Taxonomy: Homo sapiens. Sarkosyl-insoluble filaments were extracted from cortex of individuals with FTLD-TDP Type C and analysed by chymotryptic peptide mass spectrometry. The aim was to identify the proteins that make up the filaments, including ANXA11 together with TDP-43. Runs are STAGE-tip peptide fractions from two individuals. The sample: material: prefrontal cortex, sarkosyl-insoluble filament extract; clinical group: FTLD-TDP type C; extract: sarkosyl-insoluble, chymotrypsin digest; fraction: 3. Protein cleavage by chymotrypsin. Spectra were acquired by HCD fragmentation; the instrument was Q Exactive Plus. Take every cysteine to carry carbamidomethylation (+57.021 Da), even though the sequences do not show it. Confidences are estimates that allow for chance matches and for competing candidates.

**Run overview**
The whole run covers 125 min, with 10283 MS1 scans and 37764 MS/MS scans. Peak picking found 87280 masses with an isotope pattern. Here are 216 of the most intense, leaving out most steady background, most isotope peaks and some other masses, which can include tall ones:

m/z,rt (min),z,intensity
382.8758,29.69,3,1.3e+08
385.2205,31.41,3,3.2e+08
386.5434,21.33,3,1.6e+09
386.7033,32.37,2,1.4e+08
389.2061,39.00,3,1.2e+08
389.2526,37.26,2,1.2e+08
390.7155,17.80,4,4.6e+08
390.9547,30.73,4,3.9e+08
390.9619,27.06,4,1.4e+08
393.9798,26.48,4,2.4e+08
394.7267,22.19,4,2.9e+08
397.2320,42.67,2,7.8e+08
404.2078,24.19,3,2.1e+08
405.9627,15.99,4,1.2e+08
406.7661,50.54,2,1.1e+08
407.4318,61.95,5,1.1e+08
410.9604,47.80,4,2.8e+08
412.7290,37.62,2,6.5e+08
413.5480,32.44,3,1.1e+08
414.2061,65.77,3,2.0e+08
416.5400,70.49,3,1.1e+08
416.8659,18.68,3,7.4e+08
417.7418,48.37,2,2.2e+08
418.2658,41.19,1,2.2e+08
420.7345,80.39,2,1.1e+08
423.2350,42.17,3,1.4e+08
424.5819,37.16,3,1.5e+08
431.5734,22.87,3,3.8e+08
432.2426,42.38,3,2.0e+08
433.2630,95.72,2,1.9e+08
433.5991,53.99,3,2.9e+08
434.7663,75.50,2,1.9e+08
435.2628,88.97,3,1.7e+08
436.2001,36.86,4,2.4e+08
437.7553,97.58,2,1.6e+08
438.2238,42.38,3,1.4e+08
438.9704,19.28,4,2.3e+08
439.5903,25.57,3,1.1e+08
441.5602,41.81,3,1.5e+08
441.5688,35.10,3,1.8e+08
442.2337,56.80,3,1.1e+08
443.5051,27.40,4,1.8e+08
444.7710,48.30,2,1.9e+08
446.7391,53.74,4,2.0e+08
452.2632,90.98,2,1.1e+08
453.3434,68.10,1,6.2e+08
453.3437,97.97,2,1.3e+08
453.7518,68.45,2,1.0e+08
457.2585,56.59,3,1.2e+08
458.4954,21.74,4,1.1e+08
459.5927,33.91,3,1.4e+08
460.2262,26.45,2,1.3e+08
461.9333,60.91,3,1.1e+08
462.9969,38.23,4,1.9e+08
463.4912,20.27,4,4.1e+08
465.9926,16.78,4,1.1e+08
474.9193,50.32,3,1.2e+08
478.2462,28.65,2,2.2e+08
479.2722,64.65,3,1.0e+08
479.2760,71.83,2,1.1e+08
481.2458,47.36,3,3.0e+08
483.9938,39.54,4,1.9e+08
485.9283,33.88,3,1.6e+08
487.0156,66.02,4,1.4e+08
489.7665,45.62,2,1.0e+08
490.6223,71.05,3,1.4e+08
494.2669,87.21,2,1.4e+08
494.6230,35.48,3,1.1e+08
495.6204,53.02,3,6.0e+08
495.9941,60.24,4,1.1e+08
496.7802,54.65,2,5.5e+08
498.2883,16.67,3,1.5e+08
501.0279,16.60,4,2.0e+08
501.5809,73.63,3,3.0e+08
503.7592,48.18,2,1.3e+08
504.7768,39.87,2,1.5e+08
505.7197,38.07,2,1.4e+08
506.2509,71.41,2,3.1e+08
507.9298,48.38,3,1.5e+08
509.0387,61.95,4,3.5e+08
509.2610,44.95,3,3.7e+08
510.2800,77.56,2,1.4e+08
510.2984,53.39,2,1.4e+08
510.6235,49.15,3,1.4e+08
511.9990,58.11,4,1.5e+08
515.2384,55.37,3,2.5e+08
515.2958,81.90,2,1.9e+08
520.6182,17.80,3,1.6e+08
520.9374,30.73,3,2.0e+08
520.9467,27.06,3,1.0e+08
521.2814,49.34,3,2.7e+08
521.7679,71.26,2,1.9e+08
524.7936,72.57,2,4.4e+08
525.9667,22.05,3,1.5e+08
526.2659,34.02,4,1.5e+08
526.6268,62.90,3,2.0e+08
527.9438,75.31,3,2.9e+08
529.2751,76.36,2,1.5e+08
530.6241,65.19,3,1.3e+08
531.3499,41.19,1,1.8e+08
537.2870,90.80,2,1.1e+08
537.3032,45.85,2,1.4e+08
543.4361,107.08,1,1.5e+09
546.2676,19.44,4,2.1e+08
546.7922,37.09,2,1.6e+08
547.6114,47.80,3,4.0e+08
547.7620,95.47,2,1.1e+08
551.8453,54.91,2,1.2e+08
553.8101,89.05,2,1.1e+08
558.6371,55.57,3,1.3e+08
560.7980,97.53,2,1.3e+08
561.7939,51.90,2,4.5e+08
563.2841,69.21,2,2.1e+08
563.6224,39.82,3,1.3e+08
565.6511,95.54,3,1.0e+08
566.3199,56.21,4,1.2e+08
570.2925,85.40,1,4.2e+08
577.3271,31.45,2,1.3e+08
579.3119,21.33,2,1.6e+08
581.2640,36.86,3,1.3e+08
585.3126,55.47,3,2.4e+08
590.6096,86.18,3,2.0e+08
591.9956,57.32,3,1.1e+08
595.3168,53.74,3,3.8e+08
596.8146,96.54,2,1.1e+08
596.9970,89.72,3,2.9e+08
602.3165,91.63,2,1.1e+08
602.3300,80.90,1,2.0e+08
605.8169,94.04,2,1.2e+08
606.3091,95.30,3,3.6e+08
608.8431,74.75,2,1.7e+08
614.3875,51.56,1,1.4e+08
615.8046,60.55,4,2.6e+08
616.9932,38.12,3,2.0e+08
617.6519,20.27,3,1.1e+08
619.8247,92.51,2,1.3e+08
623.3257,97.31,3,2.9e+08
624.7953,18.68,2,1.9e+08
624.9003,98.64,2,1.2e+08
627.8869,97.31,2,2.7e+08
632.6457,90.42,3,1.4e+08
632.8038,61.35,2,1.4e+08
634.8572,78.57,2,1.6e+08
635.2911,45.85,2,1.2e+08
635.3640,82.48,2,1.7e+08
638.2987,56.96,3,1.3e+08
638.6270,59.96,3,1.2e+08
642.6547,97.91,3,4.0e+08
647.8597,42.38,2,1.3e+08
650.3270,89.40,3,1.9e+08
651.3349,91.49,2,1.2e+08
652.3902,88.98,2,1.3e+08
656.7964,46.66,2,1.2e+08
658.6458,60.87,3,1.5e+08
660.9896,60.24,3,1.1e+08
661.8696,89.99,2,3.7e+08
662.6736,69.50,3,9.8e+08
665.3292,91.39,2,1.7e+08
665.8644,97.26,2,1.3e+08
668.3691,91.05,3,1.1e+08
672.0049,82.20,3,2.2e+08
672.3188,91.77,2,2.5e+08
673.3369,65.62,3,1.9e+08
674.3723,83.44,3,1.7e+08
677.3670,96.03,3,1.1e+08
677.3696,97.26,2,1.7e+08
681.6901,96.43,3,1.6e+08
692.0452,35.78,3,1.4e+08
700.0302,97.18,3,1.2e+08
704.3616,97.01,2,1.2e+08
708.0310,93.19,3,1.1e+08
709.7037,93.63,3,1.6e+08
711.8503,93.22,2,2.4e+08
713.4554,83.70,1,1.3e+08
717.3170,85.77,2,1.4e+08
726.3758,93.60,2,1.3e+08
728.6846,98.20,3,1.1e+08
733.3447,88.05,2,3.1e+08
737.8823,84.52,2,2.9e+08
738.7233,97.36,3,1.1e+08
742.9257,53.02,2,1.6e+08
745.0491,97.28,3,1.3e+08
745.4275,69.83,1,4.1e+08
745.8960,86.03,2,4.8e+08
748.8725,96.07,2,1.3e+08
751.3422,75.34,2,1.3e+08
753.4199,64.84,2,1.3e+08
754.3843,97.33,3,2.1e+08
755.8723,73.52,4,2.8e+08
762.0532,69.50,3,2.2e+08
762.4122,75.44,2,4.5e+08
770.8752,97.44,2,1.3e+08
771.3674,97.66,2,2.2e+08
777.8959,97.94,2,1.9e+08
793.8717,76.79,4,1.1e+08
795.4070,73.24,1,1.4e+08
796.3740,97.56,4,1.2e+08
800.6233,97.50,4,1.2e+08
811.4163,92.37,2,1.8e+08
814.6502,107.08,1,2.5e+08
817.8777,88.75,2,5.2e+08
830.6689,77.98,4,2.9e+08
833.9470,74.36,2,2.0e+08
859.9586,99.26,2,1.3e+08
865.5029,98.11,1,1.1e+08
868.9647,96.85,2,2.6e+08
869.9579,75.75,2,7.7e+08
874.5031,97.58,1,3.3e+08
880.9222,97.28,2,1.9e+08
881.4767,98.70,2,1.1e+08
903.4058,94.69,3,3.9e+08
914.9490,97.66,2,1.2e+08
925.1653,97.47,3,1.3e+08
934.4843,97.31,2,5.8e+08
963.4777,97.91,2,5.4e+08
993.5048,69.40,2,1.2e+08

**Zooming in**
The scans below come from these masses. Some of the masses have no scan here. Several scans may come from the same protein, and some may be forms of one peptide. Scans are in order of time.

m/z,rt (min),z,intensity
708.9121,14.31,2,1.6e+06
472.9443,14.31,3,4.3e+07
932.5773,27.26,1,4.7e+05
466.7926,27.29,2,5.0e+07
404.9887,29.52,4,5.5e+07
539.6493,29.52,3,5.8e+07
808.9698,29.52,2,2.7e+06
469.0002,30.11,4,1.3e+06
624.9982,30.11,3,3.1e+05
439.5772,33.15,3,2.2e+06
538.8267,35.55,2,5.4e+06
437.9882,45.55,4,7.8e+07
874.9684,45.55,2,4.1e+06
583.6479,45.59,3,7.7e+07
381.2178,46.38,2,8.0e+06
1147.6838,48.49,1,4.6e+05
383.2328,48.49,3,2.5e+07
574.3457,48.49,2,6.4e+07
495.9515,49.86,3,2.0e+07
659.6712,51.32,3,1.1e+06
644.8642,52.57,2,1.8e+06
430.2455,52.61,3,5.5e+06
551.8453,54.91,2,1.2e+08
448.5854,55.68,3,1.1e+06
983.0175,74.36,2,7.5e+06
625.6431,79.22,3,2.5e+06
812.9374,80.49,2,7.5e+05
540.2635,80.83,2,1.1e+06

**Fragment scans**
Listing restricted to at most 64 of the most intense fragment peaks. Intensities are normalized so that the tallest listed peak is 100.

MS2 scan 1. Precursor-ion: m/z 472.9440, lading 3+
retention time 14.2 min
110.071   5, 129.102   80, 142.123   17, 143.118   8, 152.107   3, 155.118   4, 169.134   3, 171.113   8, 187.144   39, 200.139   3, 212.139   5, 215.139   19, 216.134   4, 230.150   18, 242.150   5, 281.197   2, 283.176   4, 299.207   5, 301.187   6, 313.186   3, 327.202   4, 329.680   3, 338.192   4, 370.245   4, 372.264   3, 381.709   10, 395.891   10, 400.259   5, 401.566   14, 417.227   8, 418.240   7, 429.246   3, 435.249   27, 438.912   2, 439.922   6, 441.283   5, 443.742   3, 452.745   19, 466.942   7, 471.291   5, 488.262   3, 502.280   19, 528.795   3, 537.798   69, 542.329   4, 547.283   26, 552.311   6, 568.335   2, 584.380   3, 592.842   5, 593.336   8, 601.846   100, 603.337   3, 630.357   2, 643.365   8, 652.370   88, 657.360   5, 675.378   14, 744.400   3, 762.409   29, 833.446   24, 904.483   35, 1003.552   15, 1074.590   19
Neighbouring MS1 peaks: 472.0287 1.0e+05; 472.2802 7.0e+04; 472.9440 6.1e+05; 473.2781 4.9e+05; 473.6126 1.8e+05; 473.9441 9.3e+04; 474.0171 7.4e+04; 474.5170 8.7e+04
Peptide: ITKAVAASKERSGV
Reliability: 0.99
Annotated peaks: y12++ 601.846, y13++ 652.370, y11++ 537.798, a2 187.144, y9 904.483, y7 762.409, y13+++ 435.249, y5 547.283, y8 833.446, b2 215.139, y10++ 502.280, y9++ 452.745, y11 1074.590, internal TK 230.150, y10 1003.552, y6 675.378, y12+++ 401.566, y7++ 381.709, y12-NH3++ 593.336, internal AV 171.113, y13-H2O++ 643.365, y8++ 417.227, internal AV-CO 143.118, parent-H2O+++ 466.942, y4 418.240, internal TKA 301.187, internal TK-H2O 212.139, internal AVA 242.150, y12-H2O++ 592.842, internal KAV 299.207, internal KAVA 370.245, y6++ 338.192, internal TKA-H2O 283.176, internal SK 216.134, b6 584.380, internal AVAA 313.186, internal KA 200.139, y6-NH3++ 329.680, y11-H2O++ 528.795, y7-H2O 744.400, y9-H2O++ 443.742

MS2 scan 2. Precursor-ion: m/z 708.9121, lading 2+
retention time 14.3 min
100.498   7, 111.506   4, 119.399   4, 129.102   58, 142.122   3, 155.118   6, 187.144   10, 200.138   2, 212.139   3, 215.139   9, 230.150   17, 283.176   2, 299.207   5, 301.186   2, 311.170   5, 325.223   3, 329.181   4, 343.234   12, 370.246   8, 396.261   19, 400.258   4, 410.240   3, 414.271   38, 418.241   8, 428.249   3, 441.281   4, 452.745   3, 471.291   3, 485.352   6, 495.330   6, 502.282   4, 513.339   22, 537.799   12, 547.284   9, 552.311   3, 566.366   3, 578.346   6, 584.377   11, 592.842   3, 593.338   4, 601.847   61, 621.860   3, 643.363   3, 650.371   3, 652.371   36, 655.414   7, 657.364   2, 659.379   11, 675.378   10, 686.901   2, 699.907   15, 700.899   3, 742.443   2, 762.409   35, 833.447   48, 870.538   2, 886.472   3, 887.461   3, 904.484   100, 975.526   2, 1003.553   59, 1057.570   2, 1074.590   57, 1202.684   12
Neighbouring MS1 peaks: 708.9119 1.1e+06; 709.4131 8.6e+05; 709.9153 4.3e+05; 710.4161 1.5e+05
Same neutral mass as scan 1, in a different charge state and at about the same time. The peaks in common include scan 1's y9, y9++, y10, y10++, y11, y11++, y12++ and y13++.
Peptide: ITKAVAASKERSGV
Reliability: 0.99
Annotated peaks: y9 904.484, y12++ 601.847, y10 1003.553, y11 1074.590, y8 833.447, b4 414.271, y13++ 652.371, y7 762.409, b5 513.339, b4-H2O 396.261, internal TK 230.150, parent-H2O++ 699.907, b3 343.234, y12 1202.684, y11++ 537.799, b6 584.377, y6 675.378, a2 187.144, b2 215.139, y5 547.284, y4 418.241, internal KAVA 370.246, b7 655.414, b5-H2O 495.330, b11++ 578.346, internal KAV 299.207, y10++ 502.282, y12-NH3++ 593.338, internal VAAS 329.181, internal TKAV 400.258, b13++ 650.371, y13-H2O++ 643.363, b3-H2O 325.223, y9++ 452.745, internal TK-H2O 212.139, b6-H2O 566.366, y9-H2O 886.472, b12++ 621.860, y9-NH3 887.461, y12-H2O++ 592.842, y6-H2O 657.364, b9 870.538, y11-NH3 1057.570, internal TKA-H2O 283.176, b8 742.443, internal TKA 301.186, internal KA 200.138

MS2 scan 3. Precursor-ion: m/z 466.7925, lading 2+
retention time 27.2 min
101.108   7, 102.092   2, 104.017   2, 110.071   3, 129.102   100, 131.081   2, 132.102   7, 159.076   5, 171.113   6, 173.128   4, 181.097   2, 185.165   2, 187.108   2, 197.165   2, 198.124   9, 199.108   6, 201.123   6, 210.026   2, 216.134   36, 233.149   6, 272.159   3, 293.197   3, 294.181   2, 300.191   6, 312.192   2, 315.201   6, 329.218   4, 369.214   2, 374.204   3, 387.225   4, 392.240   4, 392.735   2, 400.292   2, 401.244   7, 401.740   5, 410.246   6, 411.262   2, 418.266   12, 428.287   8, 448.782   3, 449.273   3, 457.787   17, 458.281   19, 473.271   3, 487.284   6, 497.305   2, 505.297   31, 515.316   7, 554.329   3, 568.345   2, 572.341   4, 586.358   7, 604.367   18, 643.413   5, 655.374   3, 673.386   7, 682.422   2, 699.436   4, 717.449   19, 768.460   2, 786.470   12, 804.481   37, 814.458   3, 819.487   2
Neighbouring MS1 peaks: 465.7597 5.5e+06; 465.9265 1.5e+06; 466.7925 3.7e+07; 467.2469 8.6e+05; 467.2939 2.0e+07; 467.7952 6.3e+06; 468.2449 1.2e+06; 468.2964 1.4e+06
Peptide: KSLVSKGTL
Reliability: 0.99
Annotated peaks: y8 804.481, b2 216.134, y5 505.297, parent-NH3++ 458.281, y7 717.449, y6 604.367, parent-H2O++ 457.787, y4 418.266, y8-H2O 786.470, b2-H2O 198.124, b4 428.287, y6-H2O 586.358, y1 132.102, a1 101.108, b8++ 401.244, b5 515.316, b2-NH3 199.108, y4-NH3++ 201.123, y5-H2O 487.284, y2 233.149, internal SLV 300.191, internal VSK 315.201, internal GT 159.076, b6 643.413, y7-H2O 699.436, b8-H2O++ 392.240, b3 329.218, internal SLVS 387.225, y3-H2O 272.159, internal SKGT 374.204, b8-NH3++ 392.735, a4 400.292, b3-NH3 312.192, internal GT-CO 131.081, b5-H2O 497.305, b7-H2O 682.422, b4-NH3 411.262, internal VS 187.108

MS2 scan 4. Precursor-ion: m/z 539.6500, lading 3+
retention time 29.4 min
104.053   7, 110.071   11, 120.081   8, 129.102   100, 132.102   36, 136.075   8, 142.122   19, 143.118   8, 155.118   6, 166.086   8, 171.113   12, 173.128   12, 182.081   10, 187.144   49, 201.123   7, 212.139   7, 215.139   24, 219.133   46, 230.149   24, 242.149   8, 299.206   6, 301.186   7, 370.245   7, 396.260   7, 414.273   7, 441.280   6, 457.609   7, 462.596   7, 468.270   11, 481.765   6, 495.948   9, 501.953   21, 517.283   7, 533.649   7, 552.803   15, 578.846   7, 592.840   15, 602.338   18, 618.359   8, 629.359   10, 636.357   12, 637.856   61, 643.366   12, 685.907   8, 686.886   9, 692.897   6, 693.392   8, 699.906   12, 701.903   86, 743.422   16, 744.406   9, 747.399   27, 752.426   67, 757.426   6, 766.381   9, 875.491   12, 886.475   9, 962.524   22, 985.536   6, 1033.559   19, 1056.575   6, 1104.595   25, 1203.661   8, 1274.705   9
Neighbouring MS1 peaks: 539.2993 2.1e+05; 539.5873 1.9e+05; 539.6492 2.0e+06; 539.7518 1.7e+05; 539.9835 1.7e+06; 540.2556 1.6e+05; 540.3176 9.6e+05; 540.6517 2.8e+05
Compared with scan 1, the neutral mass is about 200.12 Da heavier. The peaks in common include that scan's b2. Shifted by that mass, divided by the ion's charge: scan 1's y4 to 618.359 (y6 here), y5 to 747.399 (y7 here), y6 to 875.491 (y8 here), y7 to 962.524 (y9 here), y7++ to 481.765 (y9++ here).
Peptide: ITKAVAASKERSGVSL
Reliability: 0.99
Annotated peaks: y14++ 701.903, y15++ 752.426, y13++ 637.856, a2 187.144, y2 219.133, y1 132.102, y7 747.399, y11 1104.595, internal TK 230.149, b2 215.139, y9 962.524, y15+++ 501.953, y10 1033.559, y12++ 602.338, b15++ 743.422, y11++ 552.803, internal AV 171.113, y8 875.491, b14++ 699.906, y14+++ 468.270, y13 1274.705, y6 618.359, y12 1203.661, internal AVA 242.149, y14-NH3++ 693.392, internal AV-CO 143.118, b4-H2O 396.260, y10++ 517.283, internal TK-H2O 212.139, b4 414.273, internal TKA 301.186, internal KAVA 370.245, y2-H2O 201.123, parent-H2O+++ 533.649, y9++ 481.765, y14-H2O++ 692.897, internal KAV 299.206

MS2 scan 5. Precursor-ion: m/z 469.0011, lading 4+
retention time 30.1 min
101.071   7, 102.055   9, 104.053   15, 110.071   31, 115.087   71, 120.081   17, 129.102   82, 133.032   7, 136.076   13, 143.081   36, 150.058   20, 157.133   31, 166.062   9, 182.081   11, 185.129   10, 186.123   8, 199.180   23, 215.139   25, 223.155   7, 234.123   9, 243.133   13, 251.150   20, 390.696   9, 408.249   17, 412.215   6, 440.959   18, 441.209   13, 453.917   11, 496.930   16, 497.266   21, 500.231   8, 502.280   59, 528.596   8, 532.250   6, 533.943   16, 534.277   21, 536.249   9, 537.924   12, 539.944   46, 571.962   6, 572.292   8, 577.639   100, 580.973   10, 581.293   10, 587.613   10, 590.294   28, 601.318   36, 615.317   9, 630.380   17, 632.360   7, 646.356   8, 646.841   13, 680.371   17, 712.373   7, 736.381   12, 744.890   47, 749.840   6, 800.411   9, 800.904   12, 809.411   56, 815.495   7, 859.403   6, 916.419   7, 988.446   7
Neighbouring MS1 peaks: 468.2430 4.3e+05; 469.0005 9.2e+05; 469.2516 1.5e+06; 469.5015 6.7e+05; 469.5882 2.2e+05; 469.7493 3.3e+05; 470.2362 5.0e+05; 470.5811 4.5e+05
Peptide: AALEEQRMEGKKPRVM
Reliability: 0.99
Annotated peaks: y14+++ 577.639, a2 115.087, y4 502.280, y13++ 809.411, y12++ 744.890, y13+++ 539.944, y15+++ 601.318, b2 143.081, internal AL-CO 157.133, y12+++ isotope 497.266, y1 150.058, y5 630.380, y7++ 408.249, y11++ 680.371, y12+++ 496.930, imm(M) 104.053, y4-NH3++ 243.133, y13-NH3++ 800.904, y12-NH3++ 736.381, y11+++ 453.917, internal AL 185.129, imm(E) 102.055, y13-H2O++ 800.411, internal GK 186.123, imm(Q) 101.071, y7 815.495

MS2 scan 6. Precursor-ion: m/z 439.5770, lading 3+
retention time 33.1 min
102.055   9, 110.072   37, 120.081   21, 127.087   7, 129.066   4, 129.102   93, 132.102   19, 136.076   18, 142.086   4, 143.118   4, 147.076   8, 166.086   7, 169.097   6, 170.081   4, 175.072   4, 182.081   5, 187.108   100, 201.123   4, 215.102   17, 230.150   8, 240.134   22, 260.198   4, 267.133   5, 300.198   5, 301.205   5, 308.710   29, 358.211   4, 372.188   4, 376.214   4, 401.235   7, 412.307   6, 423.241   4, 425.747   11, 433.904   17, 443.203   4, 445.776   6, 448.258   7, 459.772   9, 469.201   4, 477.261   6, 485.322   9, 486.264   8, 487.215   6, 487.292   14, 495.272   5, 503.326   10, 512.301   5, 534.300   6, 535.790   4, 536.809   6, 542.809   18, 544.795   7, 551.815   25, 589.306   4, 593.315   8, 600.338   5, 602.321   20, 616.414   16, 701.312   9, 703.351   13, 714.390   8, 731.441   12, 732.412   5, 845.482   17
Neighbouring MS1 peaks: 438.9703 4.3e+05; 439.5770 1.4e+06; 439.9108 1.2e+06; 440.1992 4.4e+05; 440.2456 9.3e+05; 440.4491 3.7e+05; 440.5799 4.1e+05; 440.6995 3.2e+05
Peptide: DVEKNN(deam)SRIKL
Reliability: 0.98
Annotated peaks: a2 187.108, y5++ 308.710, y9++ 551.815, y1 132.102, y9-H2O++ 542.809, y7 845.482, b2 215.102, parent-NH3+++ 433.904, y5 616.414, y8++ 487.292, y6 731.441, b6 701.312, internal SRIK 485.322, imm(E) 102.055, b10++ 593.315, y10+++ 401.235, internal EKNN(deam) 487.215, y5-NH3++ 300.198, y2 260.198, internal EKN 372.188, y7++ 423.241

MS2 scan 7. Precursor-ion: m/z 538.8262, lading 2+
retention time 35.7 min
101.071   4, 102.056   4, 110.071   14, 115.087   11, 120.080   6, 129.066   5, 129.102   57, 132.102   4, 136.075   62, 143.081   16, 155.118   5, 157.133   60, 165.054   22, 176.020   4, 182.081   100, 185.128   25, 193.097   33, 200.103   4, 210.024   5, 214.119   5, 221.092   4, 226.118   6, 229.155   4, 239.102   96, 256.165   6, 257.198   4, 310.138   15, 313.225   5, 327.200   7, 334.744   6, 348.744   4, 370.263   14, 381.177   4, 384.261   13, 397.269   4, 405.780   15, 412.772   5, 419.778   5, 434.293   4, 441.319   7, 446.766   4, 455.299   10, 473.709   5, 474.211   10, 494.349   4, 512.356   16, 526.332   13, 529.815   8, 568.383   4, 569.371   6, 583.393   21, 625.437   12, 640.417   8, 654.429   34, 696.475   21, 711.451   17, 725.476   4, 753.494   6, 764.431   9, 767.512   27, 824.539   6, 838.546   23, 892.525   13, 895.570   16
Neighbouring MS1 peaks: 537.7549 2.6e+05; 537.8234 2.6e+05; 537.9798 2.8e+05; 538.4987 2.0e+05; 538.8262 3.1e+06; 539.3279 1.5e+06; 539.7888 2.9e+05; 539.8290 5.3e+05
Peptide: ALKKALAAAGY
Reliability: 0.99
Annotated peaks: y1 182.081, y2 239.102, imm(Y) 136.075, a2 157.133, b8 767.512, b2 185.128, b9 838.546, b7 696.475, internal AA 143.081, b10 895.570, b5 512.356, y3 310.138, b8++ 384.261, y9 892.525, b6 625.437, internal AA-CO 115.087, y8 764.431, parent-H2O++ 529.815, b4 441.319, internal ALAA 327.200, internal ALA 256.165, internal AG 129.066, b9++ 419.778, b3 313.225, internal AAA 214.119, y2-H2O 221.092, y4 381.177, internal AG-CO 101.071, b7++ 348.744, internal KK 257.198, y9++ 446.766, internal AAG 200.103, b5-H2O 494.349

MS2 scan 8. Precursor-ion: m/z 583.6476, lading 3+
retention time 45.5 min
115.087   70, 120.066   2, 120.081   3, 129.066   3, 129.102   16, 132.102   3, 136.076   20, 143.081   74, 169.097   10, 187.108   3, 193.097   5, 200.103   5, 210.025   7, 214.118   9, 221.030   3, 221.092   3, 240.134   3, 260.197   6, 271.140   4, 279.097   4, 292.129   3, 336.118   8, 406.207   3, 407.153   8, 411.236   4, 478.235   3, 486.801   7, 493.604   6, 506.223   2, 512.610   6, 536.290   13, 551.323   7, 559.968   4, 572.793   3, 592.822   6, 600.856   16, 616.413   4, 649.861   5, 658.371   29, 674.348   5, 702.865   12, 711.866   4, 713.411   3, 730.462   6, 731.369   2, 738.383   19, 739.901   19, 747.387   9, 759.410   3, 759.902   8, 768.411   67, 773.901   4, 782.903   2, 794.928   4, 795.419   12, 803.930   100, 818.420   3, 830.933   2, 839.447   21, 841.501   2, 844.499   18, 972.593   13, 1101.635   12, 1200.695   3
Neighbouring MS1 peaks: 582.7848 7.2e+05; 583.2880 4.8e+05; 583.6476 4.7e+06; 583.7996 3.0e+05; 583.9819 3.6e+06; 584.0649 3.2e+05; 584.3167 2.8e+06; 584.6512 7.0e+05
Relative to scan 6, the neutral mass is about 432.21 Da heavier. Recurring here: that scan's y1, y2 and y5.
Peptide: AAAGYDVEKNNSRIKL
Reliability: 0.99
Annotated peaks: y14++ 803.930, b2 143.081, a2 115.087, y13++ 768.411, y11++ 658.371, y15++ 839.447, imm(Y) 136.076, y12++ 739.901, y7 844.499, y10++ 600.856, y8 972.593, y14+++ 536.290, y9 1101.635, y14-NH3++ 795.419, b3 214.118, internal GYD 336.118, internal AGYD 407.153, y13-NH3++ 759.902, y8++ 486.801, y9++ 551.323, y2 260.197, y6 730.462, y13+++ 512.610, internal AAG 200.103, y11-NH3++ 649.861, internal GY-CO 193.097, internal YD 279.097, b4 271.140, y15+++ 559.968, y14-H2O++ 794.928, y5 616.413, y1 132.102, internal AG 129.066, y10 1200.695, y13-H2O++ 759.410, internal AGY 292.129, internal GY 221.092, y15-NH3++ 830.933

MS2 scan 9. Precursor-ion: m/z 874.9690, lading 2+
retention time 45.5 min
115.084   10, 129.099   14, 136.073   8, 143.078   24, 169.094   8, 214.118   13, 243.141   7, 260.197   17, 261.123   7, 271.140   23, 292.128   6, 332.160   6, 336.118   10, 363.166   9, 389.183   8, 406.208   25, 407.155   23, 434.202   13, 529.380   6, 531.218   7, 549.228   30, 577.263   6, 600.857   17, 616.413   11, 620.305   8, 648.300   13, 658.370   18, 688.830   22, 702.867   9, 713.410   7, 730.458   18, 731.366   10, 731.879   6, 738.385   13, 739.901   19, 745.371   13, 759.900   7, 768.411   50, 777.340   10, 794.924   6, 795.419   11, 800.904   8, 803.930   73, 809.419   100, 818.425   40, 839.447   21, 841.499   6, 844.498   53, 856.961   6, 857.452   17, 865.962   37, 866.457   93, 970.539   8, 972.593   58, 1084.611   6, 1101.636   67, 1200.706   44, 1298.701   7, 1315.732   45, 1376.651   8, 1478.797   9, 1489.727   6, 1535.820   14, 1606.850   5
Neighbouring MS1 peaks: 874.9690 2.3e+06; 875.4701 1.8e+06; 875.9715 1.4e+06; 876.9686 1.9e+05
The same neutral mass as scan 8, in a different charge state and at about the same time. Shared peaks include scan 8's y9, y10, y10++, y11++, y12++, y13++, y14++ and y15++.
Peptide: AAAGYDVEKNNSRIKL
Reliability: 0.99
Annotated peaks: b15++ 809.419, parent-NH3++ 866.457, y14++ 803.930, y9 1101.636, y8 972.593, y7 844.498, y13++ 768.411, y11 1315.732, y10 1200.706, parent-H2O++ 865.962, b6 549.228, a5 406.208, internal AGYD 407.155, b4 271.140, b13++ 688.830, y15++ 839.447, y12++ 739.901, y11++ 658.370, y6 730.458, y2 260.197, y10++ 600.857, y13 1535.820, b7 648.300, b3 214.118, b14++ 745.371, b5 434.202, y5 616.413, y14-NH3++ 795.419, b8 777.340, internal GYD 336.118, internal AAGY 363.166, y12 1478.797, b15-NH3++ 800.904, b13 1376.651, a7 620.305, b6-H2O 531.218, y13-NH3++ 759.900, y11-NH3 1298.701, b14 1489.727, internal AGY 292.128, y4 529.380, y9-NH3 1084.611, y14-H2O++ 794.924, y14 1606.850

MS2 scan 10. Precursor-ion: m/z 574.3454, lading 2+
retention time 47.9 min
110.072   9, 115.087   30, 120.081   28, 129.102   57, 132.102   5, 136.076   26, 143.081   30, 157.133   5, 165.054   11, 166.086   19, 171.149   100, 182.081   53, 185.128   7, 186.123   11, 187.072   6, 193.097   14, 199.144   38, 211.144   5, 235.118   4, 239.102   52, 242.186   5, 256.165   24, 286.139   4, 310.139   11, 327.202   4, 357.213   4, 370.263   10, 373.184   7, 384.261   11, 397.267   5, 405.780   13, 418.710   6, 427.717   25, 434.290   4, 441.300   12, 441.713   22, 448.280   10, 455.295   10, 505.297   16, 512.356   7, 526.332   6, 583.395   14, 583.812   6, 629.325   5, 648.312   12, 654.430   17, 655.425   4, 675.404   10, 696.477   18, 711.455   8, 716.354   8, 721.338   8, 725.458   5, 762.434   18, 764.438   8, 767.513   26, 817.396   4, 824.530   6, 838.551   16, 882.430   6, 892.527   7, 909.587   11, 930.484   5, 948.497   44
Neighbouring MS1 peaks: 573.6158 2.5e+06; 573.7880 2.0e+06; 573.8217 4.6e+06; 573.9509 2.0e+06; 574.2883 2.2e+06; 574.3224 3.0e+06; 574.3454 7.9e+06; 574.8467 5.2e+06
Against scan 7, this peptide measures about 71.04 Da heavier. Shared peaks include that scan's y1, y2, y3 and y9. Shifted by that mass: that scan's b2 to 256.165 (b3 here), b3 to 384.261 (b4 here), b4 to 512.356 (b5 here), b5 to 583.395 (b6 here), b6 to 696.477 (b7 here).
Peptide: AALKKALAAAGY
Reliability: 0.99
Annotated peaks: y1 182.081, y2 239.102, b2 143.081, a2 115.087, b8 767.513, imm(Y) 136.076, b3 256.165, b7 696.477, b9 838.551, b6 583.395, y3 310.139, b4 384.261, b10 909.587, b10++ 455.295, b5 512.356, y9 892.527, internal ALAA 327.202

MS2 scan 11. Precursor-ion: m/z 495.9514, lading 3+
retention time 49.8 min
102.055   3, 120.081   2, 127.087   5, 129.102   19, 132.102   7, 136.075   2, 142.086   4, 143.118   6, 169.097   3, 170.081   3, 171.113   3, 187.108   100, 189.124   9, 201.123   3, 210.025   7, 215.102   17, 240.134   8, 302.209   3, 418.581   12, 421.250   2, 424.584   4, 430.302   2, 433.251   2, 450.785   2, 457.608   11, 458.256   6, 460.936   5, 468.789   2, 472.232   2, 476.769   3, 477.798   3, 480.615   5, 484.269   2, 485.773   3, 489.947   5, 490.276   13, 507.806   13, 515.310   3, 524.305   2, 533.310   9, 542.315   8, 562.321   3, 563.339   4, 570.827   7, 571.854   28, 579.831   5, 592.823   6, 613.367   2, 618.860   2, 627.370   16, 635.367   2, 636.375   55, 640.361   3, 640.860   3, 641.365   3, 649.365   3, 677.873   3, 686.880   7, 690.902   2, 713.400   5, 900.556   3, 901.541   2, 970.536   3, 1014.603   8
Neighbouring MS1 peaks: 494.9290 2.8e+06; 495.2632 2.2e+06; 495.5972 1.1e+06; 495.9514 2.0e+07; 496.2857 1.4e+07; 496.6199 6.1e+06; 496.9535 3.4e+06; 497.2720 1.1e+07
Peptide: DVEKNNSRIKLGL
Reliability: 0.50
Lower-ranked matches: DVEKNNSRIKLGI, probability 0.50
Mass alone cannot separate the I and L versions.
Annotated peaks under the best match: a2 187.108, y11++ 636.375, y10++ 571.854, b2 215.102, y11-H2O++ 627.370, parent-NH3+++ 490.276, y9++ 507.806, y12+++ 457.608, y2 189.124, y9 1014.603, y1 132.102, b10++ 592.823, parent-H2O+++ 489.947, y10-NH3++ 563.339, y11+++ 424.584, b11++ 649.365, imm(E) 102.055, y8 900.556, y2-H2O 171.113, b12++ 677.873, y3 302.209, b11-H2O++ 2nd isotope 641.365, b11-H2O++ isotope 640.860, b11-H2O++ 640.361, y4 430.302, y8++ 450.785

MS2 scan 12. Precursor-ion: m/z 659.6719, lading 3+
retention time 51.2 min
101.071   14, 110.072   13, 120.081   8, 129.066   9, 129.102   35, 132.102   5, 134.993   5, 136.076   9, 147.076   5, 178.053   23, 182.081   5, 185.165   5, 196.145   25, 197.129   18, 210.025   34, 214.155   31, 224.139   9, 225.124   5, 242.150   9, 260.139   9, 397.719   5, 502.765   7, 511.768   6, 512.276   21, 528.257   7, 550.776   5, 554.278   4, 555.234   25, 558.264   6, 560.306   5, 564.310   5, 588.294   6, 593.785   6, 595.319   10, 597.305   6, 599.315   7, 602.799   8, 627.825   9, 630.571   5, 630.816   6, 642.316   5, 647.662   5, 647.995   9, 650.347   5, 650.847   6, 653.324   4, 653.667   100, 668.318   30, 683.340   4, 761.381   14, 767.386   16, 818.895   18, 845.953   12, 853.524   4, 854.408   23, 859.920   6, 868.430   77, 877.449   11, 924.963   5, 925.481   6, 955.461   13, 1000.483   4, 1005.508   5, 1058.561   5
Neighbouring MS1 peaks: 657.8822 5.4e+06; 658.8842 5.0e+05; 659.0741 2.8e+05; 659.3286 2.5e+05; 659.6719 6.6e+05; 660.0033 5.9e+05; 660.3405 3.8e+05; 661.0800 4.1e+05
Peptide: QIVDRPGQQTSVIGRCY
Reliability: 0.99
Annotated peaks: parent-H2O+++ 653.667, y15++ 868.430, a2 214.155, y5 668.318, y4 555.234, y7 854.408, y14++ 818.895, y6 767.386, y13++ 761.381, a1 101.071, y8 955.461, b8-NH3 877.449, b5-NH3 595.319, b2 242.150, imm(Y) 136.076, b2-H2O 224.139, b9-H2O++ 502.765, y15-NH3++ 859.920, b9++ 511.768, y16++ 924.963, y1 182.081, b9-NH3 1005.508, b2-NH3 225.124

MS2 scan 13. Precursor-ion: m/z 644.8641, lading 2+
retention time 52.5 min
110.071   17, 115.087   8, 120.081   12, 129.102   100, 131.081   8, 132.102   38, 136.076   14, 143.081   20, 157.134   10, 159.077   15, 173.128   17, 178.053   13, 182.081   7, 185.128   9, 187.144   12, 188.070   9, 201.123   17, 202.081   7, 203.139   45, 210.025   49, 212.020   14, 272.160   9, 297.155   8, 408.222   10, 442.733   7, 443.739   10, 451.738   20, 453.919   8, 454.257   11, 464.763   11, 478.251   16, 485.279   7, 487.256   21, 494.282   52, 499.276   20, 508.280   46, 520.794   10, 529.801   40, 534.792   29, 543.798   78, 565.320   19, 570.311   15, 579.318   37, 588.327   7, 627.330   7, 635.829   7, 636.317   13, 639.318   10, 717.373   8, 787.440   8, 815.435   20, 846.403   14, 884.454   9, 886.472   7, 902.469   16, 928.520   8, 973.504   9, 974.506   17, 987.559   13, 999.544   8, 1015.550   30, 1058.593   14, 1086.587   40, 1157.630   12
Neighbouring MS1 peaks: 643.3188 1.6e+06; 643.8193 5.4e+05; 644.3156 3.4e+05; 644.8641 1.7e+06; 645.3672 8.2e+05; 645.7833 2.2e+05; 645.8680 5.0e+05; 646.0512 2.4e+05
Peptide: ASKERSGVSLAAL
Reliability: 0.99
Annotated peaks: b11++ 543.798, b10++ 508.280, y2 203.139, b11 1086.587, y1 132.102, b12++ 579.318, b10 1015.550, b11-H2O++ 534.792, b8 815.435, b9++ 451.738, internal AA 143.081, b10-H2O++ 499.276, internal SL-CO 173.128, internal SL 201.123, b9 902.469, b2 159.077, b12-H2O++ 570.311, a11 1058.593, a10 987.559, b12 1157.630, b8++ 408.222, b9-H2O 884.454, internal SLA 272.160, y2-H2O 185.128, a2 131.081, internal AA-CO 115.087, a8 787.440, b9-H2O++ 442.733

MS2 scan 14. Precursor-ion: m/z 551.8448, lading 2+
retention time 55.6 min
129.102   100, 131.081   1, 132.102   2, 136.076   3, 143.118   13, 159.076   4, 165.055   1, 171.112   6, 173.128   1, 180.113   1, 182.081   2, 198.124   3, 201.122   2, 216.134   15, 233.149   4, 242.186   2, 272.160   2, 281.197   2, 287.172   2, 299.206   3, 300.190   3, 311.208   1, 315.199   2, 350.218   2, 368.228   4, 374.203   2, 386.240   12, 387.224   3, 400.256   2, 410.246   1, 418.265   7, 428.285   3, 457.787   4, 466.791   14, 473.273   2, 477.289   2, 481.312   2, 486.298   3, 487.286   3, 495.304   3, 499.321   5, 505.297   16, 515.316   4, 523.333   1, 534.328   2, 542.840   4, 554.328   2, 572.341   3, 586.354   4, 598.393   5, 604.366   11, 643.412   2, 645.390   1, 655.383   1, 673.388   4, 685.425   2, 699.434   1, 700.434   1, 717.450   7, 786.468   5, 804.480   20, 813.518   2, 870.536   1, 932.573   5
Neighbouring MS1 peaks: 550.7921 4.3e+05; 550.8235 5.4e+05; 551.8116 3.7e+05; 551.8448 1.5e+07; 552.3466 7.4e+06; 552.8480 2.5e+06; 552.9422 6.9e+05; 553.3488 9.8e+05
Peptide: GLKSLVSKGTL
Reliability: 0.50
Lower-ranked matches: GIKSLVSKGTL, probability 0.50
Mass alone cannot separate the I and L versions.
Annotated peaks under the best match: y8 804.480, y5 505.297, internal KS 216.134, y9++ 466.791, a2 143.118, b4 386.240, y6 604.366, y7 717.450, y4 418.265, b2 171.112, y8-H2O 786.468, b6 598.393, b5 499.321, y9 932.573, b4-H2O 368.228, y9-H2O++ 457.787, y6-H2O 586.354, y2 233.149, internal GT 159.076, parent-H2O++ 542.840, b10++ 486.298, y5-H2O 487.286, internal KSLV 428.285, internal SLV 300.190, internal KS-H2O 198.124, internal SLVS 387.224, b3 299.206, y1 132.102, internal VSK 315.199, internal SL 201.122, b10-H2O++ 477.289, b3-H2O 281.197, y7-H2O++ 350.218, b5-H2O 481.312, b7 685.425, internal KGT 287.172, y3-H2O 272.160, y4-H2O 400.256, internal SKGT 374.203, b8 813.518, internal LK 242.186, y10++ 523.333, y7-H2O 699.434, internal GT-CO 131.081, b9 870.536, internal SL-CO 173.128

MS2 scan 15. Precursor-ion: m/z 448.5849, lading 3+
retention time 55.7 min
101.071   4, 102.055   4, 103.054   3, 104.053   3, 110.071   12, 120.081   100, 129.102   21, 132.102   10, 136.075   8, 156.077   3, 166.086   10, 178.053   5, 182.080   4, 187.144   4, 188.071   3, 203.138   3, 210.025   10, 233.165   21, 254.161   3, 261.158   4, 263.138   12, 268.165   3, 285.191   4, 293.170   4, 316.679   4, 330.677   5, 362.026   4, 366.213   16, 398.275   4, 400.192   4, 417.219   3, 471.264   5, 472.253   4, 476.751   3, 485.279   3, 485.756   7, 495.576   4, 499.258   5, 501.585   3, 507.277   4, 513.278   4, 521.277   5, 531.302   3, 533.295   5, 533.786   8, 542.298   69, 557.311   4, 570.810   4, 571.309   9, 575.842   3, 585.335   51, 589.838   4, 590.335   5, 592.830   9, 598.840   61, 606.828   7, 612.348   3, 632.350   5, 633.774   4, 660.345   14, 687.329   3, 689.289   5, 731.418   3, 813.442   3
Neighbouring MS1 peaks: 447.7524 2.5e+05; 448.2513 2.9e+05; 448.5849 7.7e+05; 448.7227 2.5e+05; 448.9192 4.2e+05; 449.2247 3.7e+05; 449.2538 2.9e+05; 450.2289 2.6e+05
Peptide: FLNREVPREAL
Reliability: 0.99
Annotated peaks: imm(F) 120.081, y9++ 542.298, y10++ 598.840, y5 585.335, a2 233.165, b5 660.345, y1 132.102, b9++ 571.309, y9-NH3++ 533.786, b10++ 606.828, a5 632.350, y9-H2O++ 533.295, internal NREV 499.258, b5++ 330.677, y10-H2O++ isotope 590.335, internal NRE 400.192, y5++ 293.170, y10-H2O++ 589.838, imm(E) 102.055, internal LNRE 513.278, b2 261.158, y7 813.442, internal PR 254.161, y2 203.138, b4 531.302, y8++ 485.279

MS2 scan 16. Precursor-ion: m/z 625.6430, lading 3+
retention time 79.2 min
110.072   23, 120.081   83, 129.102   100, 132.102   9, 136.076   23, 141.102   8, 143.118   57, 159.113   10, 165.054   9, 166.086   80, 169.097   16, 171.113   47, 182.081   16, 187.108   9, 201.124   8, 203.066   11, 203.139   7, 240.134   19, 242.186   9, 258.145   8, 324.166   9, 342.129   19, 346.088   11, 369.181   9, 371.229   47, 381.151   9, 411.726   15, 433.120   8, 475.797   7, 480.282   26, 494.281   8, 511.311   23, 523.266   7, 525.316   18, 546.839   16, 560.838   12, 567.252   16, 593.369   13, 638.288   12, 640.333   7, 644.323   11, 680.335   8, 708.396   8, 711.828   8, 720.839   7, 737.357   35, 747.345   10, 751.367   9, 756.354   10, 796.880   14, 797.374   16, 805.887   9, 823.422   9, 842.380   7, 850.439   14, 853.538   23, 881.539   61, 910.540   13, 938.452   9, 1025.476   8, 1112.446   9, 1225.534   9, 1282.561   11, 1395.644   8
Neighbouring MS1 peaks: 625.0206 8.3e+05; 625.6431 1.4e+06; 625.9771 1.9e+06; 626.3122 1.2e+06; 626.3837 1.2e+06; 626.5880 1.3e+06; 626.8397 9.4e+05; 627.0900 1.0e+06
Peptide: VASVHQDLSDDDIKSVF
Reliability: 0.99
Annotated peaks: imm(F) 120.081, y1 166.086, a2 143.118, b2 171.113, b7 737.357, y4 480.282, imm(H) 110.072, b3-H2O 240.134, b15-NH3++ 797.374, internal SV-H2O 169.097, b8 850.439, b15-H2O++ 796.880, y5 593.369, internal DDD 346.088, b12 1282.561, internal SD 203.066, internal SV-CO 159.113, internal IK 242.186, y8 938.452, internal HQD 381.151, internal SVH 324.166, b15++ 805.887, internal SV 187.108, b7++ 369.181, y7 823.422, b13 1395.644, b5 494.281, y9 1025.476, internal SDDD 433.120, internal LS 201.124, b3 258.145, y6 708.396

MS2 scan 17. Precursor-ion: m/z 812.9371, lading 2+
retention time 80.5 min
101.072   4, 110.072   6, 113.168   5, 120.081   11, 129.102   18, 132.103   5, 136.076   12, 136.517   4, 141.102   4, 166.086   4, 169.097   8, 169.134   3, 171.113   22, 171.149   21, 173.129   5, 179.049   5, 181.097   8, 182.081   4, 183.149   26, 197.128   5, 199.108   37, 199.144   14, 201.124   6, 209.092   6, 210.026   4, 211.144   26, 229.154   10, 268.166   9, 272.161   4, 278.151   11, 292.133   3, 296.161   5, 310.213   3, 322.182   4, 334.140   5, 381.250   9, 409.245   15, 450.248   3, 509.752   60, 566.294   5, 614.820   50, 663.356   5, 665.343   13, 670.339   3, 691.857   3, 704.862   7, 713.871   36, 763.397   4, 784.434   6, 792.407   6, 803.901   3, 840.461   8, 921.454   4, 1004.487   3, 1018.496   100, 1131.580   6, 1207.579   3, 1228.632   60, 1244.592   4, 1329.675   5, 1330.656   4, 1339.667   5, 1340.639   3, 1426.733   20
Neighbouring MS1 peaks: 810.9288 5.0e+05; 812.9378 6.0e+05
Peptide: VVPTPLPEENVQRF
Reliability: 0.99
Annotated peaks: y8 1018.496, y8++ 509.752, y10 1228.632, y10++ 614.820, internal PT 199.108, y12++ 713.871, internal PL-CO 183.149, internal PL 211.144, internal PT-CO 171.113, a2 171.149, y12 1426.733, internal PTPL 409.245, b2 199.144, y11++ 665.343, imm(F) 120.081, internal PTP-H2O 278.151, internal PT-H2O 181.097, y12-H2O++ 704.862, y9 1131.580, y6 792.407, internal PTP 296.161, y11 1329.675, y5 663.356, internal VP 197.128, y9++ 566.294, y1 166.086, imm(Q) 101.072, internal VP-CO 169.134, y3 450.248

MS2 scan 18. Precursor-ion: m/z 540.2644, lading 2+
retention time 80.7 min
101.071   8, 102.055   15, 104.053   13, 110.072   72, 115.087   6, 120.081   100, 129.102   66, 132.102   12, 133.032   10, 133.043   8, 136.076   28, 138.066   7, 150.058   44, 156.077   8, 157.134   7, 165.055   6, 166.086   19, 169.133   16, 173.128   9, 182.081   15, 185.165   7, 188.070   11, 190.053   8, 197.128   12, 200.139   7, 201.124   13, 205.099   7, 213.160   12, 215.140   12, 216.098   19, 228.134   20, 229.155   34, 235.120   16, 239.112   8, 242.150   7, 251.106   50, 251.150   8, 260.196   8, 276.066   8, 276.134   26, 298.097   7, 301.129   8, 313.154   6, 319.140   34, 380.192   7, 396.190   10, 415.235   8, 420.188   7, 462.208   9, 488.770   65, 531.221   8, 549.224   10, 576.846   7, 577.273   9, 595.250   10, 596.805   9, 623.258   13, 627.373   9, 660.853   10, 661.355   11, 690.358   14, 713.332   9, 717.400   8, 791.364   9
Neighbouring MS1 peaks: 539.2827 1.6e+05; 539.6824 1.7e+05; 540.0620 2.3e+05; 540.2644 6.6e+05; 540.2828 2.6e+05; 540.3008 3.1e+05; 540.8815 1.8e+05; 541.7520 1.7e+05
Peptide: TNLQMAAVTM
Reliability: 0.55
Annotated peaks: y2 251.106, y1 150.058, b2 216.098, imm(M) 104.053, b7-NH3 713.332, imm(Q) 101.071

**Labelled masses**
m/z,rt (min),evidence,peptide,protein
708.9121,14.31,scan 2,ITKAVAASKERSGV,H1-4 (or a close relative)
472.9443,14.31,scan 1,ITKAVAASKERSGV,H1-4 (or a close relative)
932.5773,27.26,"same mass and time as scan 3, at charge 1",KSLVSKGTL,H1-4 (or a close relative)
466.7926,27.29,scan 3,KSLVSKGTL,H1-4 (or a close relative)
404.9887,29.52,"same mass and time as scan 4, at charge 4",ITKAVAASKERSGVSL,H1-4 (or a close relative)
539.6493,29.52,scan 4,ITKAVAASKERSGVSL,H1-4 (or a close relative)
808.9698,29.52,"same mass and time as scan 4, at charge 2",ITKAVAASKERSGVSL,H1-4 (or a close relative)
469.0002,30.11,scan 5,AALEEQRMEGKKPRVM,PES1
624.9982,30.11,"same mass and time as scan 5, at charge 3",AALEEQRMEGKKPRVM,PES1
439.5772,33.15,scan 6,DVEKNN(deam)SRIKL,H1-4 (or a close relative)
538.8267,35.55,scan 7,ALKKALAAAGY,H1-4 (or a close relative)
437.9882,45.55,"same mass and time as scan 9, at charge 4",AAAGYDVEKNNSRIKL,H1-4 (or a close relative)
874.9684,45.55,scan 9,AAAGYDVEKNNSRIKL,H1-4 (or a close relative)
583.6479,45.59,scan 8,AAAGYDVEKNNSRIKL,H1-4 (or a close relative)
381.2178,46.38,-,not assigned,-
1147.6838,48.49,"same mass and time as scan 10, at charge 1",AALKKALAAAGY,H1-4 (or a close relative)
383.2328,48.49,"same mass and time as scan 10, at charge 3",AALKKALAAAGY,H1-4 (or a close relative)
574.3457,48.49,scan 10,AALKKALAAAGY,H1-4 (or a close relative)
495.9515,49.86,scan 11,DVEKNNSRIKLGL (I or L uncertain),H1-4 (or a close relative)
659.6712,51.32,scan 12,QIVDRPGQQTSVIGRCY,PES1
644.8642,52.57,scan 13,ASKERSGVSLAAL,H1-4 (or a close relative)
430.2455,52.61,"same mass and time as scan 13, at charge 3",ASKERSGVSLAAL,H1-4 (or a close relative)
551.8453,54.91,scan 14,GLKSLVSKGTL (I or L uncertain),H1-4 (or a close relative)
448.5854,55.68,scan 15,FLNREVPREAL,PES1
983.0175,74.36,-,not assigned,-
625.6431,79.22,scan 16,VASVHQDLSDDDIKSVF,PUF60
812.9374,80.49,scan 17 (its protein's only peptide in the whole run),VVPTPLPEENVQRF,MTMR12 (rests on one peptide)
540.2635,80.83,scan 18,TNLQMAAVTM (uncertain),"PUF60, if the peptide is right"

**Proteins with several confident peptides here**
- Scans 1, 2, 3, 4, 6, 7, 8, 9, 10, 11, 13 and 14: 10 peptides of Histone H1.4 (H1-4, P10412). These scans cover residues 44-93 of its 219 residues. Each could also come from a close relative.
- Scans 5, 12 and 15: 3 peptides of Pescadillo homolog (PES1, O00541). These scans cover residues 333-343, 376-392 and 497-512 of its 588 residues.